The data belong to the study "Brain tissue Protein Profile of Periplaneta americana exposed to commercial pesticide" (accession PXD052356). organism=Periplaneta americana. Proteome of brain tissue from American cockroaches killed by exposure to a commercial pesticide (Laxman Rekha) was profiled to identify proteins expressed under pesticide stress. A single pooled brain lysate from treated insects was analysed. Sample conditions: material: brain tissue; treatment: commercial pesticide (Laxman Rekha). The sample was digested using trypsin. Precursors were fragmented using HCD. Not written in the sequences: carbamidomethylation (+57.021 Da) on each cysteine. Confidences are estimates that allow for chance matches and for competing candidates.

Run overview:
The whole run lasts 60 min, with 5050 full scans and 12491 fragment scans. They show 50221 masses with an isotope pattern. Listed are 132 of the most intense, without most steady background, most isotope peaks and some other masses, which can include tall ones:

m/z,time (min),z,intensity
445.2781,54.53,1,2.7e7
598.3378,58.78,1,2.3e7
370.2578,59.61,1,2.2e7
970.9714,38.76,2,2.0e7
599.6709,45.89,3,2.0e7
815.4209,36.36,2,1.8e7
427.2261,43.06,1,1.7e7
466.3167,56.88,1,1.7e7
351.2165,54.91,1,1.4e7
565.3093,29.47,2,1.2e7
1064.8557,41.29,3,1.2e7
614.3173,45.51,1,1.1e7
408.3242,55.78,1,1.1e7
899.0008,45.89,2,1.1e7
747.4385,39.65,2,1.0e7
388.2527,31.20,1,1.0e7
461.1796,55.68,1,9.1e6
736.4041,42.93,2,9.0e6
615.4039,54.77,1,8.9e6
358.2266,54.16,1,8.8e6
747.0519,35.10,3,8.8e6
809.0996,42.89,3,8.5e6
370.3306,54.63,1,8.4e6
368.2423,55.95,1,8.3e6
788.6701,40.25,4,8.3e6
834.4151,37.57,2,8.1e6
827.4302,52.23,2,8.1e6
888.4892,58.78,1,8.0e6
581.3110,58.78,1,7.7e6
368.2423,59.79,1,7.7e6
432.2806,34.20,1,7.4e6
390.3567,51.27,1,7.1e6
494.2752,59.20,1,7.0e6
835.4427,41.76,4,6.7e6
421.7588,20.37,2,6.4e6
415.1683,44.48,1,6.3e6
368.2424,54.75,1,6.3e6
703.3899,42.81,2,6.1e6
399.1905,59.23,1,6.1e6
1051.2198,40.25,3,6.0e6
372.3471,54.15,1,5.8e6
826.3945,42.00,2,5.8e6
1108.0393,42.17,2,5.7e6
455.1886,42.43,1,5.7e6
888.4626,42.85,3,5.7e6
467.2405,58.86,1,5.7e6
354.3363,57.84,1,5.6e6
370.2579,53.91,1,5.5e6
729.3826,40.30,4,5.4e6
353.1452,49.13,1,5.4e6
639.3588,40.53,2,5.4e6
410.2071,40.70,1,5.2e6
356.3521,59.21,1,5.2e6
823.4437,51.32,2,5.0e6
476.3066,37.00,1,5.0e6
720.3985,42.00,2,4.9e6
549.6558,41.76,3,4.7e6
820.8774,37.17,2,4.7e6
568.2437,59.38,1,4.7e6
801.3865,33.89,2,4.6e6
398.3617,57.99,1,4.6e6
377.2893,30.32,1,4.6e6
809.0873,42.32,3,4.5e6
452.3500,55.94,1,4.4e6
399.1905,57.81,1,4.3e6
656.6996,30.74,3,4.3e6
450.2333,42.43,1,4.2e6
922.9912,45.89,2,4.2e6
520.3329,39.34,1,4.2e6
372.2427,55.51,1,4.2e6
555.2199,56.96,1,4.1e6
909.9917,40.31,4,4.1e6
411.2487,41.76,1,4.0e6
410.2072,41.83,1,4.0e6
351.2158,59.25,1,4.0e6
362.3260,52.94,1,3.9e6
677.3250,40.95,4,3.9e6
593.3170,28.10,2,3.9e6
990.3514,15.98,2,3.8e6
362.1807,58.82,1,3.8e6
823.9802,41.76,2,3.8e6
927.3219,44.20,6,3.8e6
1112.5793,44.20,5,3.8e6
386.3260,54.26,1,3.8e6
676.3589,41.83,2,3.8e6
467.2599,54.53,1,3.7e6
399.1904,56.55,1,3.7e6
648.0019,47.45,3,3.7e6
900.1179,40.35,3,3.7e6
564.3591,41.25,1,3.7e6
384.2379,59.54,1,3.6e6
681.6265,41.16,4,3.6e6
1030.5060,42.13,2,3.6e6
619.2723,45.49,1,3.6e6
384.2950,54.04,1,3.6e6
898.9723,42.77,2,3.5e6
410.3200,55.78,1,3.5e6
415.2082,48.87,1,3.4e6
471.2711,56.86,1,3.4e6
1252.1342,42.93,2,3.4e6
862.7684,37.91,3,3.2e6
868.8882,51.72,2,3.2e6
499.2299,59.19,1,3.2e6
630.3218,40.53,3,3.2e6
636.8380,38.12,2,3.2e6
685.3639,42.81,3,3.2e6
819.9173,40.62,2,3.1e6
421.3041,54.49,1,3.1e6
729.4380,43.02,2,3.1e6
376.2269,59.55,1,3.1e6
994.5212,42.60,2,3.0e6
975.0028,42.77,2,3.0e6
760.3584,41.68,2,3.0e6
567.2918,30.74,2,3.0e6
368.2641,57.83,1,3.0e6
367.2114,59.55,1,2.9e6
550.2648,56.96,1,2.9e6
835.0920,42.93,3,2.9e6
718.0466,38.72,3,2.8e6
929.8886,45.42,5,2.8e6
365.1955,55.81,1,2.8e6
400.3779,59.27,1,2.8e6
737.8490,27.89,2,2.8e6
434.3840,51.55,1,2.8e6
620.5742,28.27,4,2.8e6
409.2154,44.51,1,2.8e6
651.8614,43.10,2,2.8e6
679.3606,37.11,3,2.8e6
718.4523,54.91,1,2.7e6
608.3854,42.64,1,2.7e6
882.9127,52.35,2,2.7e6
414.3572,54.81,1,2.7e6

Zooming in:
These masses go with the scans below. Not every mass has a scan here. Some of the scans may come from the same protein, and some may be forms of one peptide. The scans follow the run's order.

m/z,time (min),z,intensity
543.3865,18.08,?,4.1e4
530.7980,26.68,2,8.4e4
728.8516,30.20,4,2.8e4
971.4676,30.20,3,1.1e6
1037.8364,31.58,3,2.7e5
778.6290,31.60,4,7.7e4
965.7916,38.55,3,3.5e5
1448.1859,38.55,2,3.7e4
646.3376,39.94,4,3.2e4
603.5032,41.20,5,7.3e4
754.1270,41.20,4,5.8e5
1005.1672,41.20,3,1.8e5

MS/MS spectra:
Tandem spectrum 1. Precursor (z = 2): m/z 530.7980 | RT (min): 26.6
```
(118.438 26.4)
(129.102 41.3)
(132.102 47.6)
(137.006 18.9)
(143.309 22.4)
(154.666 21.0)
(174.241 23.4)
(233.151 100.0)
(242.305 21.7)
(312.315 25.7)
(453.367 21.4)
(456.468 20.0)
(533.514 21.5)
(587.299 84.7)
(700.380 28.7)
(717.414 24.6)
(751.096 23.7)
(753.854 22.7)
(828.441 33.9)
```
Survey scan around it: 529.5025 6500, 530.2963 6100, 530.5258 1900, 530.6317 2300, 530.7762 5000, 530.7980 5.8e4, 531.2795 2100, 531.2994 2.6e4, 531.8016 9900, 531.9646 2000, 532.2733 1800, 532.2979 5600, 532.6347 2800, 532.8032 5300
Fragment matches:
| m/z | ion |
|---|---|
| 132.10 | y1+ |
| 233.15 | y2+ |
| 587.30 | b5+ |
| 700.38 | b6+ |
| 828.44 | b7+ |
Proposed peptide: KLESELQTL - 99%

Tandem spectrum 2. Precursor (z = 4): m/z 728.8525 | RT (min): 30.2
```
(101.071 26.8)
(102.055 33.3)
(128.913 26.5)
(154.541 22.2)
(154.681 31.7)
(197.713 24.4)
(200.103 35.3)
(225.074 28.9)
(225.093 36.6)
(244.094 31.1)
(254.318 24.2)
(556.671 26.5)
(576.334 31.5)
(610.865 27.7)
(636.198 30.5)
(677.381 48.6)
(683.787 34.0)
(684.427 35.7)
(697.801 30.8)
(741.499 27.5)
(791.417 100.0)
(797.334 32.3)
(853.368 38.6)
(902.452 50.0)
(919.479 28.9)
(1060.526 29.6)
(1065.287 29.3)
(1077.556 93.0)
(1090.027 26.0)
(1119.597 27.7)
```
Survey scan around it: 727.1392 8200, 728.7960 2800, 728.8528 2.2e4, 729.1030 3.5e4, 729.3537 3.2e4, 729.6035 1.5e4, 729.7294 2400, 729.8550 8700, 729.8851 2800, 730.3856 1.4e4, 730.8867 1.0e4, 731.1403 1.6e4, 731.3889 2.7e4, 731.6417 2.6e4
Fragment matches:
| m/z | ion |
|---|---|
| 576.33 | y6+ |
| 677.38 | y7+ |
| 791.42 | y8+ |
| 919.48 | y9+ |
| 1077.56 | y11+ |
| 902.45 | y17++ |
| 200.10 | b2+ |
| 683.79 | b12++ |
| 1060.53 | y11-NH3+ |
| 853.37 | b15-NH3++ |
| 101.07 | a1+ |
| 244.09 | internal NE |
| 102.06 | E immonium |
Proposed peptide: QAEQELSDAHEQLNELSAQNTSISAAK - 90%

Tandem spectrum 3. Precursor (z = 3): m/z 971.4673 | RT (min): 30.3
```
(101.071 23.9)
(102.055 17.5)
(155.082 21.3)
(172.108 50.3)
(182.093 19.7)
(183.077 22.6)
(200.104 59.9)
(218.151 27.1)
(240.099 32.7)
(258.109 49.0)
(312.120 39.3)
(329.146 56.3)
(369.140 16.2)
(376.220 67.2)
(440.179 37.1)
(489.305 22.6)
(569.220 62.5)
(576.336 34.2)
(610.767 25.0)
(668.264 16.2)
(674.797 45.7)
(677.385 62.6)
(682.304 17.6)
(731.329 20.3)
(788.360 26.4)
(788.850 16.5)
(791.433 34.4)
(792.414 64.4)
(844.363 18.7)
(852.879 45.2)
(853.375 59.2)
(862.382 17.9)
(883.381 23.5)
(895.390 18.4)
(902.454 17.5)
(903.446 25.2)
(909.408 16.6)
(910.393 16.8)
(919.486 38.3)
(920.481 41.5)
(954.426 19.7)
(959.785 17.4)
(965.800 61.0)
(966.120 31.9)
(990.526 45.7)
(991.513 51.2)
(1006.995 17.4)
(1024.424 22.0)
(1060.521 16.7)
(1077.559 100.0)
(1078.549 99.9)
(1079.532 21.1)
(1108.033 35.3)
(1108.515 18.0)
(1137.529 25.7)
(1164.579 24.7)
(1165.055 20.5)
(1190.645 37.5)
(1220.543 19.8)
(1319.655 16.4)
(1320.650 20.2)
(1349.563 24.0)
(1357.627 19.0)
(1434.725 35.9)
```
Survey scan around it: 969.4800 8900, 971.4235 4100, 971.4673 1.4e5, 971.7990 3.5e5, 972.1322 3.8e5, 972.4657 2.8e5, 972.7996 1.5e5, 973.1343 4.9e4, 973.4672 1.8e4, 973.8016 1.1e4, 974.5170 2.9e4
The same neutral mass as scan 2, in a different charge state and at about the same time. Recurring here: that scan's b2+, y6+, y7+, y8+, y9+, y11+ and y17++.
Fragment matches:
| m/z | ion |
|---|---|
| 218.15 | y2+ |
| 376.22 | y4+ |
| 489.31 | y5+ |
| 576.34 | y6+ |
| 677.39 | y7+ |
| 791.43 | y8+ |
| 919.49 | y9+ |
| 990.53 | y10+ |
| 1077.56 | y11+ |
| 1190.65 | y12+ |
| 902.45 | y17++ |
| 200.10 | b2+ |
| 329.15 | b3+ |
| 1060.52 | y11-NH3+ |
| 182.09 | b2-H2O+ |
| 183.08 | b2-NH3+ |
| 312.12 | b3-NH3+ |
| 440.18 | b4-NH3+ |
| 569.22 | b5-NH3+ |
| 682.30 | b6-NH3+ |
| 883.38 | b8-H2O+ |
| 954.43 | b9-H2O+ |
| 610.77 | b11-H2O++ |
| 1349.56 | b12-NH3+ |
| 674.80 | b12-H2O++ |
| 731.33 | b13-H2O++ |
| 788.36 | b14-H2O++ |
| 788.85 | b14-NH3++ |
| 852.88 | b15-H2O++ |
| 853.38 | b15-NH3++ |
| 101.07 | a1+ |
| 172.11 | a2+ |
| 965.80 | p-NH3+++ |
| 240.10 | internal EQ-H2O |
| 258.11 | internal EQ |
| 102.06 | E immonium |
Proposed peptide: QAEQELSDAHEQLNELSAQNTSISAAK - 99%

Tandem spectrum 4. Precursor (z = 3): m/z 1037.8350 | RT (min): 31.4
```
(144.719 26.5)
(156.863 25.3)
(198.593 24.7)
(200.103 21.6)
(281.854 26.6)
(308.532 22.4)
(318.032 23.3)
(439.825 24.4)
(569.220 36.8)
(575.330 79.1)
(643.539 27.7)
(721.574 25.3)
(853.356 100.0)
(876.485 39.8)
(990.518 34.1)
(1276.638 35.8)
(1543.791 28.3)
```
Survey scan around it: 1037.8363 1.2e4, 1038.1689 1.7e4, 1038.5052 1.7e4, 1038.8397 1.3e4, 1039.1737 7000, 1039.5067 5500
Fragment matches:
| m/z | ion |
|---|---|
| 575.33 | y5+ |
| 876.49 | y8+ |
| 990.52 | y9+ |
| 1276.64 | y12+ |
| 200.10 | b2+ |
| 569.22 | b5-NH3+ |
| 853.36 | b15-NH3++ |
Proposed peptide: QAEQELSDAHEQLNELSAQNTSISAAK[Carbamyl]R - 40%

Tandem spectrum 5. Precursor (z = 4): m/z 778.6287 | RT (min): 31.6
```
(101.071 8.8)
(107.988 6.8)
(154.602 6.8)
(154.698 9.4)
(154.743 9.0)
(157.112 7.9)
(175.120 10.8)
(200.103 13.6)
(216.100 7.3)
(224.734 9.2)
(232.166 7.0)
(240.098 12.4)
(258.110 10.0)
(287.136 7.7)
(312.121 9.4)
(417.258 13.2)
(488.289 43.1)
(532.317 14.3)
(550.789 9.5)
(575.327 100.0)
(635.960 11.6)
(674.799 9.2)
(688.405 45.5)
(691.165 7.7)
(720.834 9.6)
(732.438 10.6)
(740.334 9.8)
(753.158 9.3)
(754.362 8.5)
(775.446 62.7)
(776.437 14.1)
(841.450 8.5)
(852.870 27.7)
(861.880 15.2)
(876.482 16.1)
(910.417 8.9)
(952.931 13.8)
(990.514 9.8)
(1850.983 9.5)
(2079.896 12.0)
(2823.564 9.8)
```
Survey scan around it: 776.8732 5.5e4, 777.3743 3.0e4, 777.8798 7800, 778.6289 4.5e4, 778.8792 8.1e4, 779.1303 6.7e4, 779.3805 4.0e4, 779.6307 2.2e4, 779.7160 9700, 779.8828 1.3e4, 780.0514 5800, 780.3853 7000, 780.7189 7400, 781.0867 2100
Fragment matches:
| m/z | ion |
|---|---|
| 175.12 | y1+ |
| 417.26 | y3+ |
| 488.29 | y4+ |
| 575.33 | y5+ |
| 688.41 | y6+ |
| 775.45 | y7+ |
| 876.48 | y8+ |
| 990.51 | y9+ |
| 200.10 | b2+ |
| 740.33 | b13++ |
| 861.88 | b15++ |
| 550.79 | y10-H2O++ |
| 312.12 | b3-NH3+ |
| 674.80 | b12-H2O++ |
| 852.87 | b15-H2O++ |
| 952.93 | b17-H2O++ |
| 101.07 | a1+ |
| 240.10 | internal EQ-H2O |
| 258.11 | internal EQ |
| 287.14 | internal SAQ |
Proposed peptide: QAEQELSDAHEQLNELSAQNTSISAAK[Carbamyl]R - 40%

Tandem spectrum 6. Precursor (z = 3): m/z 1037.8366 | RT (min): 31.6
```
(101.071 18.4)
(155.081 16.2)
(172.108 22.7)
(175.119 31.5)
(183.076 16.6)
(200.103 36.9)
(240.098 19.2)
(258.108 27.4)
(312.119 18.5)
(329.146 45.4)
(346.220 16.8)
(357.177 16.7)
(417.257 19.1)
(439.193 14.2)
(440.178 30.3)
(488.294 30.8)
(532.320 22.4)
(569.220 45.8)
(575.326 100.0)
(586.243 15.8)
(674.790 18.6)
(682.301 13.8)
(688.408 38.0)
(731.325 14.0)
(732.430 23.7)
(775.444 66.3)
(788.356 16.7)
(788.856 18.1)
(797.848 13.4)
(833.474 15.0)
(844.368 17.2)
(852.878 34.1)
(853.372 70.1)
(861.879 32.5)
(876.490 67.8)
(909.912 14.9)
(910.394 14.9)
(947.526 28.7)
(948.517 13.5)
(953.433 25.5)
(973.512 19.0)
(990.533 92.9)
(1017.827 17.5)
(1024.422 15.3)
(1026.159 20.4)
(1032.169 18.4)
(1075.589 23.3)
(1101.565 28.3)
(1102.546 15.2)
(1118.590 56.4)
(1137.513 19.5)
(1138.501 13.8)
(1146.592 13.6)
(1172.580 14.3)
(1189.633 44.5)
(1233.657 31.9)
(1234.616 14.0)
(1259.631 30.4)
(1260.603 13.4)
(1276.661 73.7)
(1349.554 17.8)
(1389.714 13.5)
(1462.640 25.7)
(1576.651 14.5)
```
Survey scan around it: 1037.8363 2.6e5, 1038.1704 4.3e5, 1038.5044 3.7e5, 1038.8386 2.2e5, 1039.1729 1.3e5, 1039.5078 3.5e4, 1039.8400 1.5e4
Compared with scan 2, the neutral mass is about 199.11 Da heavier. Shared peaks include scan 2's b2+. Moved by the same mass: that scan's y6+ to 775.44 (y7+ here), y7+ to 876.49 (y8+ here), y8+ to 990.53 (y9+ here), y9+ to 1118.59 (y10+ here), y11+ to 1276.66 (y12+ here).
Fragment matches:
| m/z | ion |
|---|---|
| 175.12 | y1+ |
| 346.22 | y2+ |
| 417.26 | y3+ |
| 488.29 | y4+ |
| 575.33 | y5+ |
| 688.41 | y6+ |
| 775.44 | y7+ |
| 876.49 | y8+ |
| 990.53 | y9+ |
| 1118.59 | y10+ |
| 1189.63 | y11+ |
| 1276.66 | y12+ |
| 200.10 | b2+ |
| 329.15 | b3+ |
| 586.24 | b5+ |
| 861.88 | b15++ |
| 973.51 | y9-NH3+ |
| 1101.57 | y10-NH3+ |
| 1259.63 | y12-NH3+ |
| 183.08 | b2-NH3+ |
| 312.12 | b3-NH3+ |
| 439.19 | b4-H2O+ |
| 440.18 | b4-NH3+ |
| 569.22 | b5-NH3+ |
| 682.30 | b6-NH3+ |
| 1349.55 | b12-NH3+ |
| 674.79 | b12-H2O++ |
| 1462.64 | b13-NH3+ |
| 788.36 | b14-H2O++ |
| 852.88 | b15-H2O++ |
| 853.37 | b15-NH3++ |
| 909.91 | b16-NH3++ |
| 953.43 | b17-NH3++ |
| 101.07 | a1+ |
| 172.11 | a2+ |
| 1032.17 | p-NH3+++ |
| 240.10 | internal EQ-H2O |
| 258.11 | internal EQ |
| 357.18 | internal LNE |
| 788.86 | b14-H2O++ M+1 |
Proposed peptide: QAEQELSDAHEQLNELSAQNTSISAAK[Carbamyl]R - 90%

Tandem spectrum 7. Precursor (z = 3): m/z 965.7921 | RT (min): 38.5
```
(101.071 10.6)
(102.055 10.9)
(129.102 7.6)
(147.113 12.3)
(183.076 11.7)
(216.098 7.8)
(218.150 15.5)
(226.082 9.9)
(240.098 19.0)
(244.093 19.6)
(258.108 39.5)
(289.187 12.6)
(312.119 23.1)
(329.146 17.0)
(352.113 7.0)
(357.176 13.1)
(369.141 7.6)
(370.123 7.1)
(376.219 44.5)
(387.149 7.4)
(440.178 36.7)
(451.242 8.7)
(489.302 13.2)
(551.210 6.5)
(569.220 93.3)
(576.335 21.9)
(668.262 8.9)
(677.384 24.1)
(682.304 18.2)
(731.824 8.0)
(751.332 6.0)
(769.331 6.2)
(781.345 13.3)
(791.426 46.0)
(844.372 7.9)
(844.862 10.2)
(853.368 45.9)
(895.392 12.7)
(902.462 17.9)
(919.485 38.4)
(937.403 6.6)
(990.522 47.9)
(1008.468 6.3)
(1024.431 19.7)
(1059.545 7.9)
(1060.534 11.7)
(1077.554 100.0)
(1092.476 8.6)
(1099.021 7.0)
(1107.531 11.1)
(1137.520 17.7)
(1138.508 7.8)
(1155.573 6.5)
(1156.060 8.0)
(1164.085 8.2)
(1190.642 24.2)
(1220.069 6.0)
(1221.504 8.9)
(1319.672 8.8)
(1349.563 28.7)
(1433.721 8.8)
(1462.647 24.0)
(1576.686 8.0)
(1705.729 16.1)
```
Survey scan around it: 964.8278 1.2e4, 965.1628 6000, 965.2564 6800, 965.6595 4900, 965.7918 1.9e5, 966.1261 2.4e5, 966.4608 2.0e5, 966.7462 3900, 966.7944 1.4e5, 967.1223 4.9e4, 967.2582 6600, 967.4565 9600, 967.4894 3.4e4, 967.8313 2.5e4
Relative to scan 3, this peptide measures about 17.03 Da lighter. Recurring here: that scan's y6+, y7+, y8+, y9+, y10+, y11+, y12+ and y17++. Moved by the same mass: that scan's b2+ to 183.08, b3+ to 312.12.
Fragment matches:
| m/z | ion |
|---|---|
| 147.11 | y1+ |
| 218.15 | y2+ |
| 289.19 | y3+ |
| 376.22 | y4+ |
| 489.30 | y5+ |
| 576.34 | y6+ |
| 677.38 | y7+ |
| 791.43 | y8+ |
| 919.49 | y9+ |
| 990.52 | y10+ |
| 1077.55 | y11+ |
| 1190.64 | y12+ |
| 1319.67 | y13+ |
| 1433.72 | y14+ |
| 902.46 | y17++ |
| 1107.53 | y21++ |
| 1164.09 | y22++ |
| 183.08 | b2+ |
| 312.12 | b3+ |
| 440.18 | b4+ |
| 569.22 | b5+ |
| 682.30 | b6+ |
| 769.33 | b7+ |
| 1221.50 | b11+ |
| 1349.56 | b12+ |
| 1462.65 | b13+ |
| 731.82 | b13++ |
| 1576.69 | b14+ |
| 1705.73 | b15+ |
| 853.37 | b15++ |
| 129.10 | y1-H2O+ |
| 451.24 | y9-H2O++ |
| 1059.55 | y11-H2O+ |
| 1060.53 | y11-NH3+ |
| 1099.02 | y21-NH3++ |
| 1155.57 | y22-NH3++ |
| 551.21 | b5-H2O+ |
| 751.33 | b7-H2O+ |
| 844.86 | b15-NH3++ |
| 216.10 | internal NT |
| 226.08 | internal NE-H2O |
| 240.10 | internal EQ-H2O |
| 244.09 | internal NE |
| 258.11 | internal EQ |
| 329.15 | internal AEQ |
| 357.18 | internal LNE |
| 369.14 | internal EQE-H2O |
| 387.15 | internal EQE |
| 101.07 | Q immonium |
| 102.06 | E immonium |
Proposed peptide: [Gln->pyro-Glu]-QAEQELSDAHEQLNELSAQNTSISAAK - 99%

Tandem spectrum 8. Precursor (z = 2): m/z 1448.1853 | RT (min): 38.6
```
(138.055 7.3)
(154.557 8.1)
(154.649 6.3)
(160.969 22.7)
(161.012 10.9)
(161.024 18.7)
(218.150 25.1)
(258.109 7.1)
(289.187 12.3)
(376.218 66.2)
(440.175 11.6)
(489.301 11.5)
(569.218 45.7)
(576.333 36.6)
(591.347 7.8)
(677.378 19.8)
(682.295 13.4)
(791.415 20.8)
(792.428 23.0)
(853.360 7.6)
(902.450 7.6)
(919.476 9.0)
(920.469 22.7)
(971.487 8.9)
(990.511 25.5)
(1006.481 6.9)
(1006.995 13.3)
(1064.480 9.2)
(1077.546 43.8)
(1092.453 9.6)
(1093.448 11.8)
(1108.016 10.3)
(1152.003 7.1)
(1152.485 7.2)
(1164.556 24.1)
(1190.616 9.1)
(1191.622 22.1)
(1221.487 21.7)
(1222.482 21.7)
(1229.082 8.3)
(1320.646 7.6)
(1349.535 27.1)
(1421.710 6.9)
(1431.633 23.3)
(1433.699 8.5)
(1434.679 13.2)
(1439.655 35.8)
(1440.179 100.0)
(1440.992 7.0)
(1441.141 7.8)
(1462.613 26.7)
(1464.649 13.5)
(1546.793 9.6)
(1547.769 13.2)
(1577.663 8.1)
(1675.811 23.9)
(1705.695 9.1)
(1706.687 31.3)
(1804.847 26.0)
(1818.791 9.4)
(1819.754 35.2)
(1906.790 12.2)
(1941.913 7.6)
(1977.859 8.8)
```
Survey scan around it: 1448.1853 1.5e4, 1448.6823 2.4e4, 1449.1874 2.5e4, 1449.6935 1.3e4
Same neutral mass as scan 7, in a different charge state and at about the same time. The peaks in common include that scan's y6+, y7+, y8+, y9+, y10+, y11+, y14+ and y17++.
Fragment matches:
| m/z | ion |
|---|---|
| 218.15 | y2+ |
| 289.19 | y3+ |
| 376.22 | y4+ |
| 489.30 | y5+ |
| 576.33 | y6+ |
| 677.38 | y7+ |
| 791.42 | y8+ |
| 919.48 | y9+ |
| 990.51 | y10+ |
| 1077.55 | y11+ |
| 1190.62 | y12+ |
| 1433.70 | y14+ |
| 1546.79 | y15+ |
| 902.45 | y17++ |
| 1006.48 | y19++ |
| 440.18 | b4+ |
| 569.22 | b5+ |
| 682.30 | b6+ |
| 1092.45 | b10+ |
| 1221.49 | b11+ |
| 1349.54 | b12+ |
| 1462.61 | b13+ |
| 1705.70 | b15+ |
| 853.36 | b15++ |
| 1818.79 | b16+ |
| 1152.00 | b21-NH3++ |
| 1439.66 | p-NH3++ |
| 1093.45 | b10+ M+1 |
| 1222.48 | b11+ M+1 |
Proposed peptide: [Gln->pyro-Glu]-QAEQELSDAHEQLNELSAQNTSISAAK - 99%

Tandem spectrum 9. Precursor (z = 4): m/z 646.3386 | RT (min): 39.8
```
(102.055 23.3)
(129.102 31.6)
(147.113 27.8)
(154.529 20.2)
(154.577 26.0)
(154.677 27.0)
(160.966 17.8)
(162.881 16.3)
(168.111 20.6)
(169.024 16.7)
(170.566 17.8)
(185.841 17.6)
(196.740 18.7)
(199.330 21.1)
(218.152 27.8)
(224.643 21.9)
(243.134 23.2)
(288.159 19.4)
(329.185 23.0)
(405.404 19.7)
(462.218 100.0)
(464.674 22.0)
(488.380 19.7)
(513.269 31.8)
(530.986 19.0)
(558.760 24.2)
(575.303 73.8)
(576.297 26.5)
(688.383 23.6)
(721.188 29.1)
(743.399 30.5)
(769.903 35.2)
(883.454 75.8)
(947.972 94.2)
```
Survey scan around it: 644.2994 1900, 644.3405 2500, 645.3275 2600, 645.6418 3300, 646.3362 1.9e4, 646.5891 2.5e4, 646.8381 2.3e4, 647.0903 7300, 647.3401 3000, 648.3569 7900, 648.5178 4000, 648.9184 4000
Fragment matches:
| m/z | ion |
|---|---|
| 147.11 | y1+ |
| 218.15 | y2+ |
| 462.22 | y4+ |
| 575.30 | y5+ |
| 288.16 | y5++ |
| 688.38 | y6+ |
| 576.30 | y15+++ |
| 743.40 | b6+ |
| 513.27 | b13+++ |
| 883.45 | b15++ |
| 947.97 | b16++ |
| 129.10 | y1-H2O+ |
| 329.19 | y3-H2O+ |
| 243.13 | internal LE |
| 102.06 | E immonium |
Proposed peptide: RKLESELQTLHSDLDELLN[Deamidated]EAK - 85%

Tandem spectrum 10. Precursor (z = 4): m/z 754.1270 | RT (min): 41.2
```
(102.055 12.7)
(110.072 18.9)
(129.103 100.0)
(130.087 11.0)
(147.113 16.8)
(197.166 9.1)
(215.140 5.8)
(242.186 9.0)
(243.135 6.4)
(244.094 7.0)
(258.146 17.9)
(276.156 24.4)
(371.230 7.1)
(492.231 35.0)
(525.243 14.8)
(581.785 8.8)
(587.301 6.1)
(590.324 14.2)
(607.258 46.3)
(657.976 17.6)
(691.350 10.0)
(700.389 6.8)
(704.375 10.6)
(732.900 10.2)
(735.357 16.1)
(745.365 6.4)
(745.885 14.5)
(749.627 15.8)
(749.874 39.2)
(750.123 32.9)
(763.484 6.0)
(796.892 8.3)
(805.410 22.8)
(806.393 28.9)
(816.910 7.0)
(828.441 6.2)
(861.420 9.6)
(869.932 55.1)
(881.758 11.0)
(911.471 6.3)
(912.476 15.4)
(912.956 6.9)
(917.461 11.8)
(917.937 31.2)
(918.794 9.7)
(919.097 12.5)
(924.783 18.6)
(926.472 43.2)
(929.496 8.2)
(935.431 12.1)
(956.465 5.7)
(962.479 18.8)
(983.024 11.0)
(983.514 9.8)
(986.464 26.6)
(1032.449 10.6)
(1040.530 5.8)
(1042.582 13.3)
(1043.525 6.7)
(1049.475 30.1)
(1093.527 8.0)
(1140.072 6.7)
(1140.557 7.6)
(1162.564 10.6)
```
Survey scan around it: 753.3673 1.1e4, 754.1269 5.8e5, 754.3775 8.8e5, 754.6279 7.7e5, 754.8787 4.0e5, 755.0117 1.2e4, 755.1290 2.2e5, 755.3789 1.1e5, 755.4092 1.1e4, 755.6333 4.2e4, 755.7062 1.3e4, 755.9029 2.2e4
Relative to scan 1, the neutral mass is about 1952.90 Da heavier. The peaks in common include scan 1's b5+, b6+ and b7+.
Fragment matches:
| m/z | ion |
|---|---|
| 147.11 | y1+ |
| 276.16 | y2+ |
| 492.23 | y4+ |
| 607.26 | y5+ |
| 735.36 | y6+ |
| 806.39 | y7+ |
| 935.43 | y8+ |
| 1049.48 | y9+ |
| 525.24 | y9++ |
| 1162.56 | y10+ |
| 581.79 | y10++ |
| 816.91 | y14++ |
| 917.94 | y16++ |
| 986.46 | y17++ |
| 657.98 | y17+++ |
| 1093.53 | y19++ |
| 881.76 | y23+++ |
| 924.78 | y24+++ |
| 962.48 | y25+++ |
| 242.19 | b2+ |
| 371.23 | b3+ |
| 587.30 | b5+ |
| 700.39 | b6+ |
| 828.44 | b7+ |
| 929.50 | b8+ |
| 1042.58 | b9+ |
| 590.32 | b10++ |
| 691.35 | b12++ |
| 805.41 | b14++ |
| 869.93 | b15++ |
| 926.47 | b16++ |
| 983.02 | b17++ |
| 1140.07 | b20++ |
| 956.47 | b25+++ |
| 129.10 | y1-H2O+ |
| 130.09 | y1-NH3+ |
| 258.15 | y2-H2O+ |
| 1032.45 | y9-NH3+ |
| 912.48 | b8-NH3+ |
| 796.89 | b14-NH3++ |
| 861.42 | b15-NH3++ |
| 917.46 | b16-H2O++ |
| 749.63 | p-H2O++++ |
| 749.87 | p-NH3++++ |
| 215.14 | internal TL |
| 243.14 | internal LE |
| 244.09 | internal NE |
| 102.06 | E immonium |
| 110.07 | H immonium |
| 750.12 | p-NH3++++ M+1 |
Proposed peptide: KLESELQTLHSDLDELLNEAKN[Deamidated]SEEK - 99%

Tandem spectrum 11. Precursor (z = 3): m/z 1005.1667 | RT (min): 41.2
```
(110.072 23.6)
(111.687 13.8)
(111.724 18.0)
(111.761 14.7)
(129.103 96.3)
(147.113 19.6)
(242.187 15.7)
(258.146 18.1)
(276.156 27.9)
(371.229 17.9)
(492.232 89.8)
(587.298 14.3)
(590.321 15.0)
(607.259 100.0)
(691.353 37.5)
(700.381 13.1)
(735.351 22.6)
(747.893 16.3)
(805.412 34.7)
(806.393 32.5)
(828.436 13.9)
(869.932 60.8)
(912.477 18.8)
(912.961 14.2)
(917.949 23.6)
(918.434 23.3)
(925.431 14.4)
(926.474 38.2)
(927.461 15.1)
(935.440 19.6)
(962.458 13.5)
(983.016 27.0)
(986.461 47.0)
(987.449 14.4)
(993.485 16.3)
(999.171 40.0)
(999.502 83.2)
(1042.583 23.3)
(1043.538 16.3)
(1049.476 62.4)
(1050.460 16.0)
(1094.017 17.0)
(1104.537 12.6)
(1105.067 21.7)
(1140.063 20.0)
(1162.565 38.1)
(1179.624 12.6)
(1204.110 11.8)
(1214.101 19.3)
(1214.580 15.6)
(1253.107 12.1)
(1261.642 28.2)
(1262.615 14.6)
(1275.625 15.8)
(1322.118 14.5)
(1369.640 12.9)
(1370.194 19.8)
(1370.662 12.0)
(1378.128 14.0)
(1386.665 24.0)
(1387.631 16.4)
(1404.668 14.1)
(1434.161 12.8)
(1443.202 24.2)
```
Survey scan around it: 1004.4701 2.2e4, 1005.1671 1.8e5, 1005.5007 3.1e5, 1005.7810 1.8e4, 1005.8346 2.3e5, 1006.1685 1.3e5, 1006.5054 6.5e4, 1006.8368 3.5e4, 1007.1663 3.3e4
Same neutral mass as scan 10, at another charge and at about the same time. The peaks in common include scan 10's y5+, y6+, y7+, y8+, y9+, y10+, y16++ and y17++.
Fragment matches:
| m/z | ion |
|---|---|
| 147.11 | y1+ |
| 276.16 | y2+ |
| 492.23 | y4+ |
| 607.26 | y5+ |
| 735.35 | y6+ |
| 806.39 | y7+ |
| 935.44 | y8+ |
| 1049.48 | y9+ |
| 1162.57 | y10+ |
| 1275.63 | y11+ |
| 1404.67 | y12+ |
| 917.95 | y16++ |
| 986.46 | y17++ |
| 1214.10 | y21++ |
| 1322.12 | y23++ |
| 1386.67 | y24++ |
| 1443.20 | y25++ |
| 242.19 | b2+ |
| 371.23 | b3+ |
| 587.30 | b5+ |
| 700.38 | b6+ |
| 828.44 | b7+ |
| 1042.58 | b9+ |
| 1179.62 | b10+ |
| 590.32 | b10++ |
| 691.35 | b12++ |
| 747.89 | b13++ |
| 805.41 | b14++ |
| 869.93 | b15++ |
| 926.47 | b16++ |
| 983.02 | b17++ |
| 1104.54 | b19++ |
| 1140.06 | b20++ |
| 1204.11 | b21++ |
| 1261.64 | b22++ |
| 129.10 | y1-H2O+ |
| 258.15 | y2-H2O+ |
| 1378.13 | y24-NH3++ |
| 912.48 | b8-NH3+ |
| 1253.11 | b22-NH3++ |
| 999.17 | p-H2O+++ |
| 999.50 | p-NH3+++ |
| 110.07 | H immonium |
Proposed peptide: KLESELQTLHSDLDELLNEAKN[Deamidated]SEEK - 99%

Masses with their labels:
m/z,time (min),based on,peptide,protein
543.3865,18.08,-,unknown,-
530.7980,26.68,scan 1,KLESELQTL,"Myosin heavy chain, muscle (A0ABQ8SHU0)"
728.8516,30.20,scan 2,QAEQELSDAHEQLNELSAQNTSISAAK,"Myosin heavy chain, muscle (A0ABQ8SHU0)"
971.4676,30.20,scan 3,QAEQELSDAHEQLNELSAQNTSISAAK,"Myosin heavy chain, muscle (A0ABQ8SHU0)"
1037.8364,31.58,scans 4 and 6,QAEQELSDAHEQLNELSAQNTSISAAK[Carbamyl]R,"Myosin heavy chain, muscle (A0ABQ8SHU0)"
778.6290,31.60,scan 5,QAEQELSDAHEQLNELSAQNTSISAAK[Carbamyl]R (only a guess),"Myosin heavy chain, muscle (A0ABQ8SHU0), if the peptide is right"
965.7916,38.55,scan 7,[Gln->pyro-Glu]-QAEQELSDAHEQLNELSAQNTSISAAK,"Myosin heavy chain, muscle (A0ABQ8SHU0)"
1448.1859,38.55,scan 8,[Gln->pyro-Glu]-QAEQELSDAHEQLNELSAQNTSISAAK,"Myosin heavy chain, muscle (A0ABQ8SHU0)"
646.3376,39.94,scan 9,RKLESELQTLHSDLDELLN[Deamidated]EAK,"Myosin heavy chain, muscle (A0ABQ8SHU0)"
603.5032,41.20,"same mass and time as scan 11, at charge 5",KLESELQTLHSDLDELLNEAKN[Deamidated]SEEK,"Myosin heavy chain, muscle (A0ABQ8SHU0)"
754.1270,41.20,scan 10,KLESELQTLHSDLDELLNEAKN[Deamidated]SEEK,"Myosin heavy chain, muscle (A0ABQ8SHU0)"
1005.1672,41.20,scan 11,KLESELQTLHSDLDELLNEAKN[Deamidated]SEEK,"Myosin heavy chain, muscle (A0ABQ8SHU0)"

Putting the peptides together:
- Scans 1, 2, 3, 6, 7, 8, 9, 10 and 11: 5 peptides of Myosin heavy chain, muscle (ANN_16030, A0ABQ8SHU0). These scans cover residues 2385-2438 of its 2648 residues. Scans 4 and 5 may belong here too.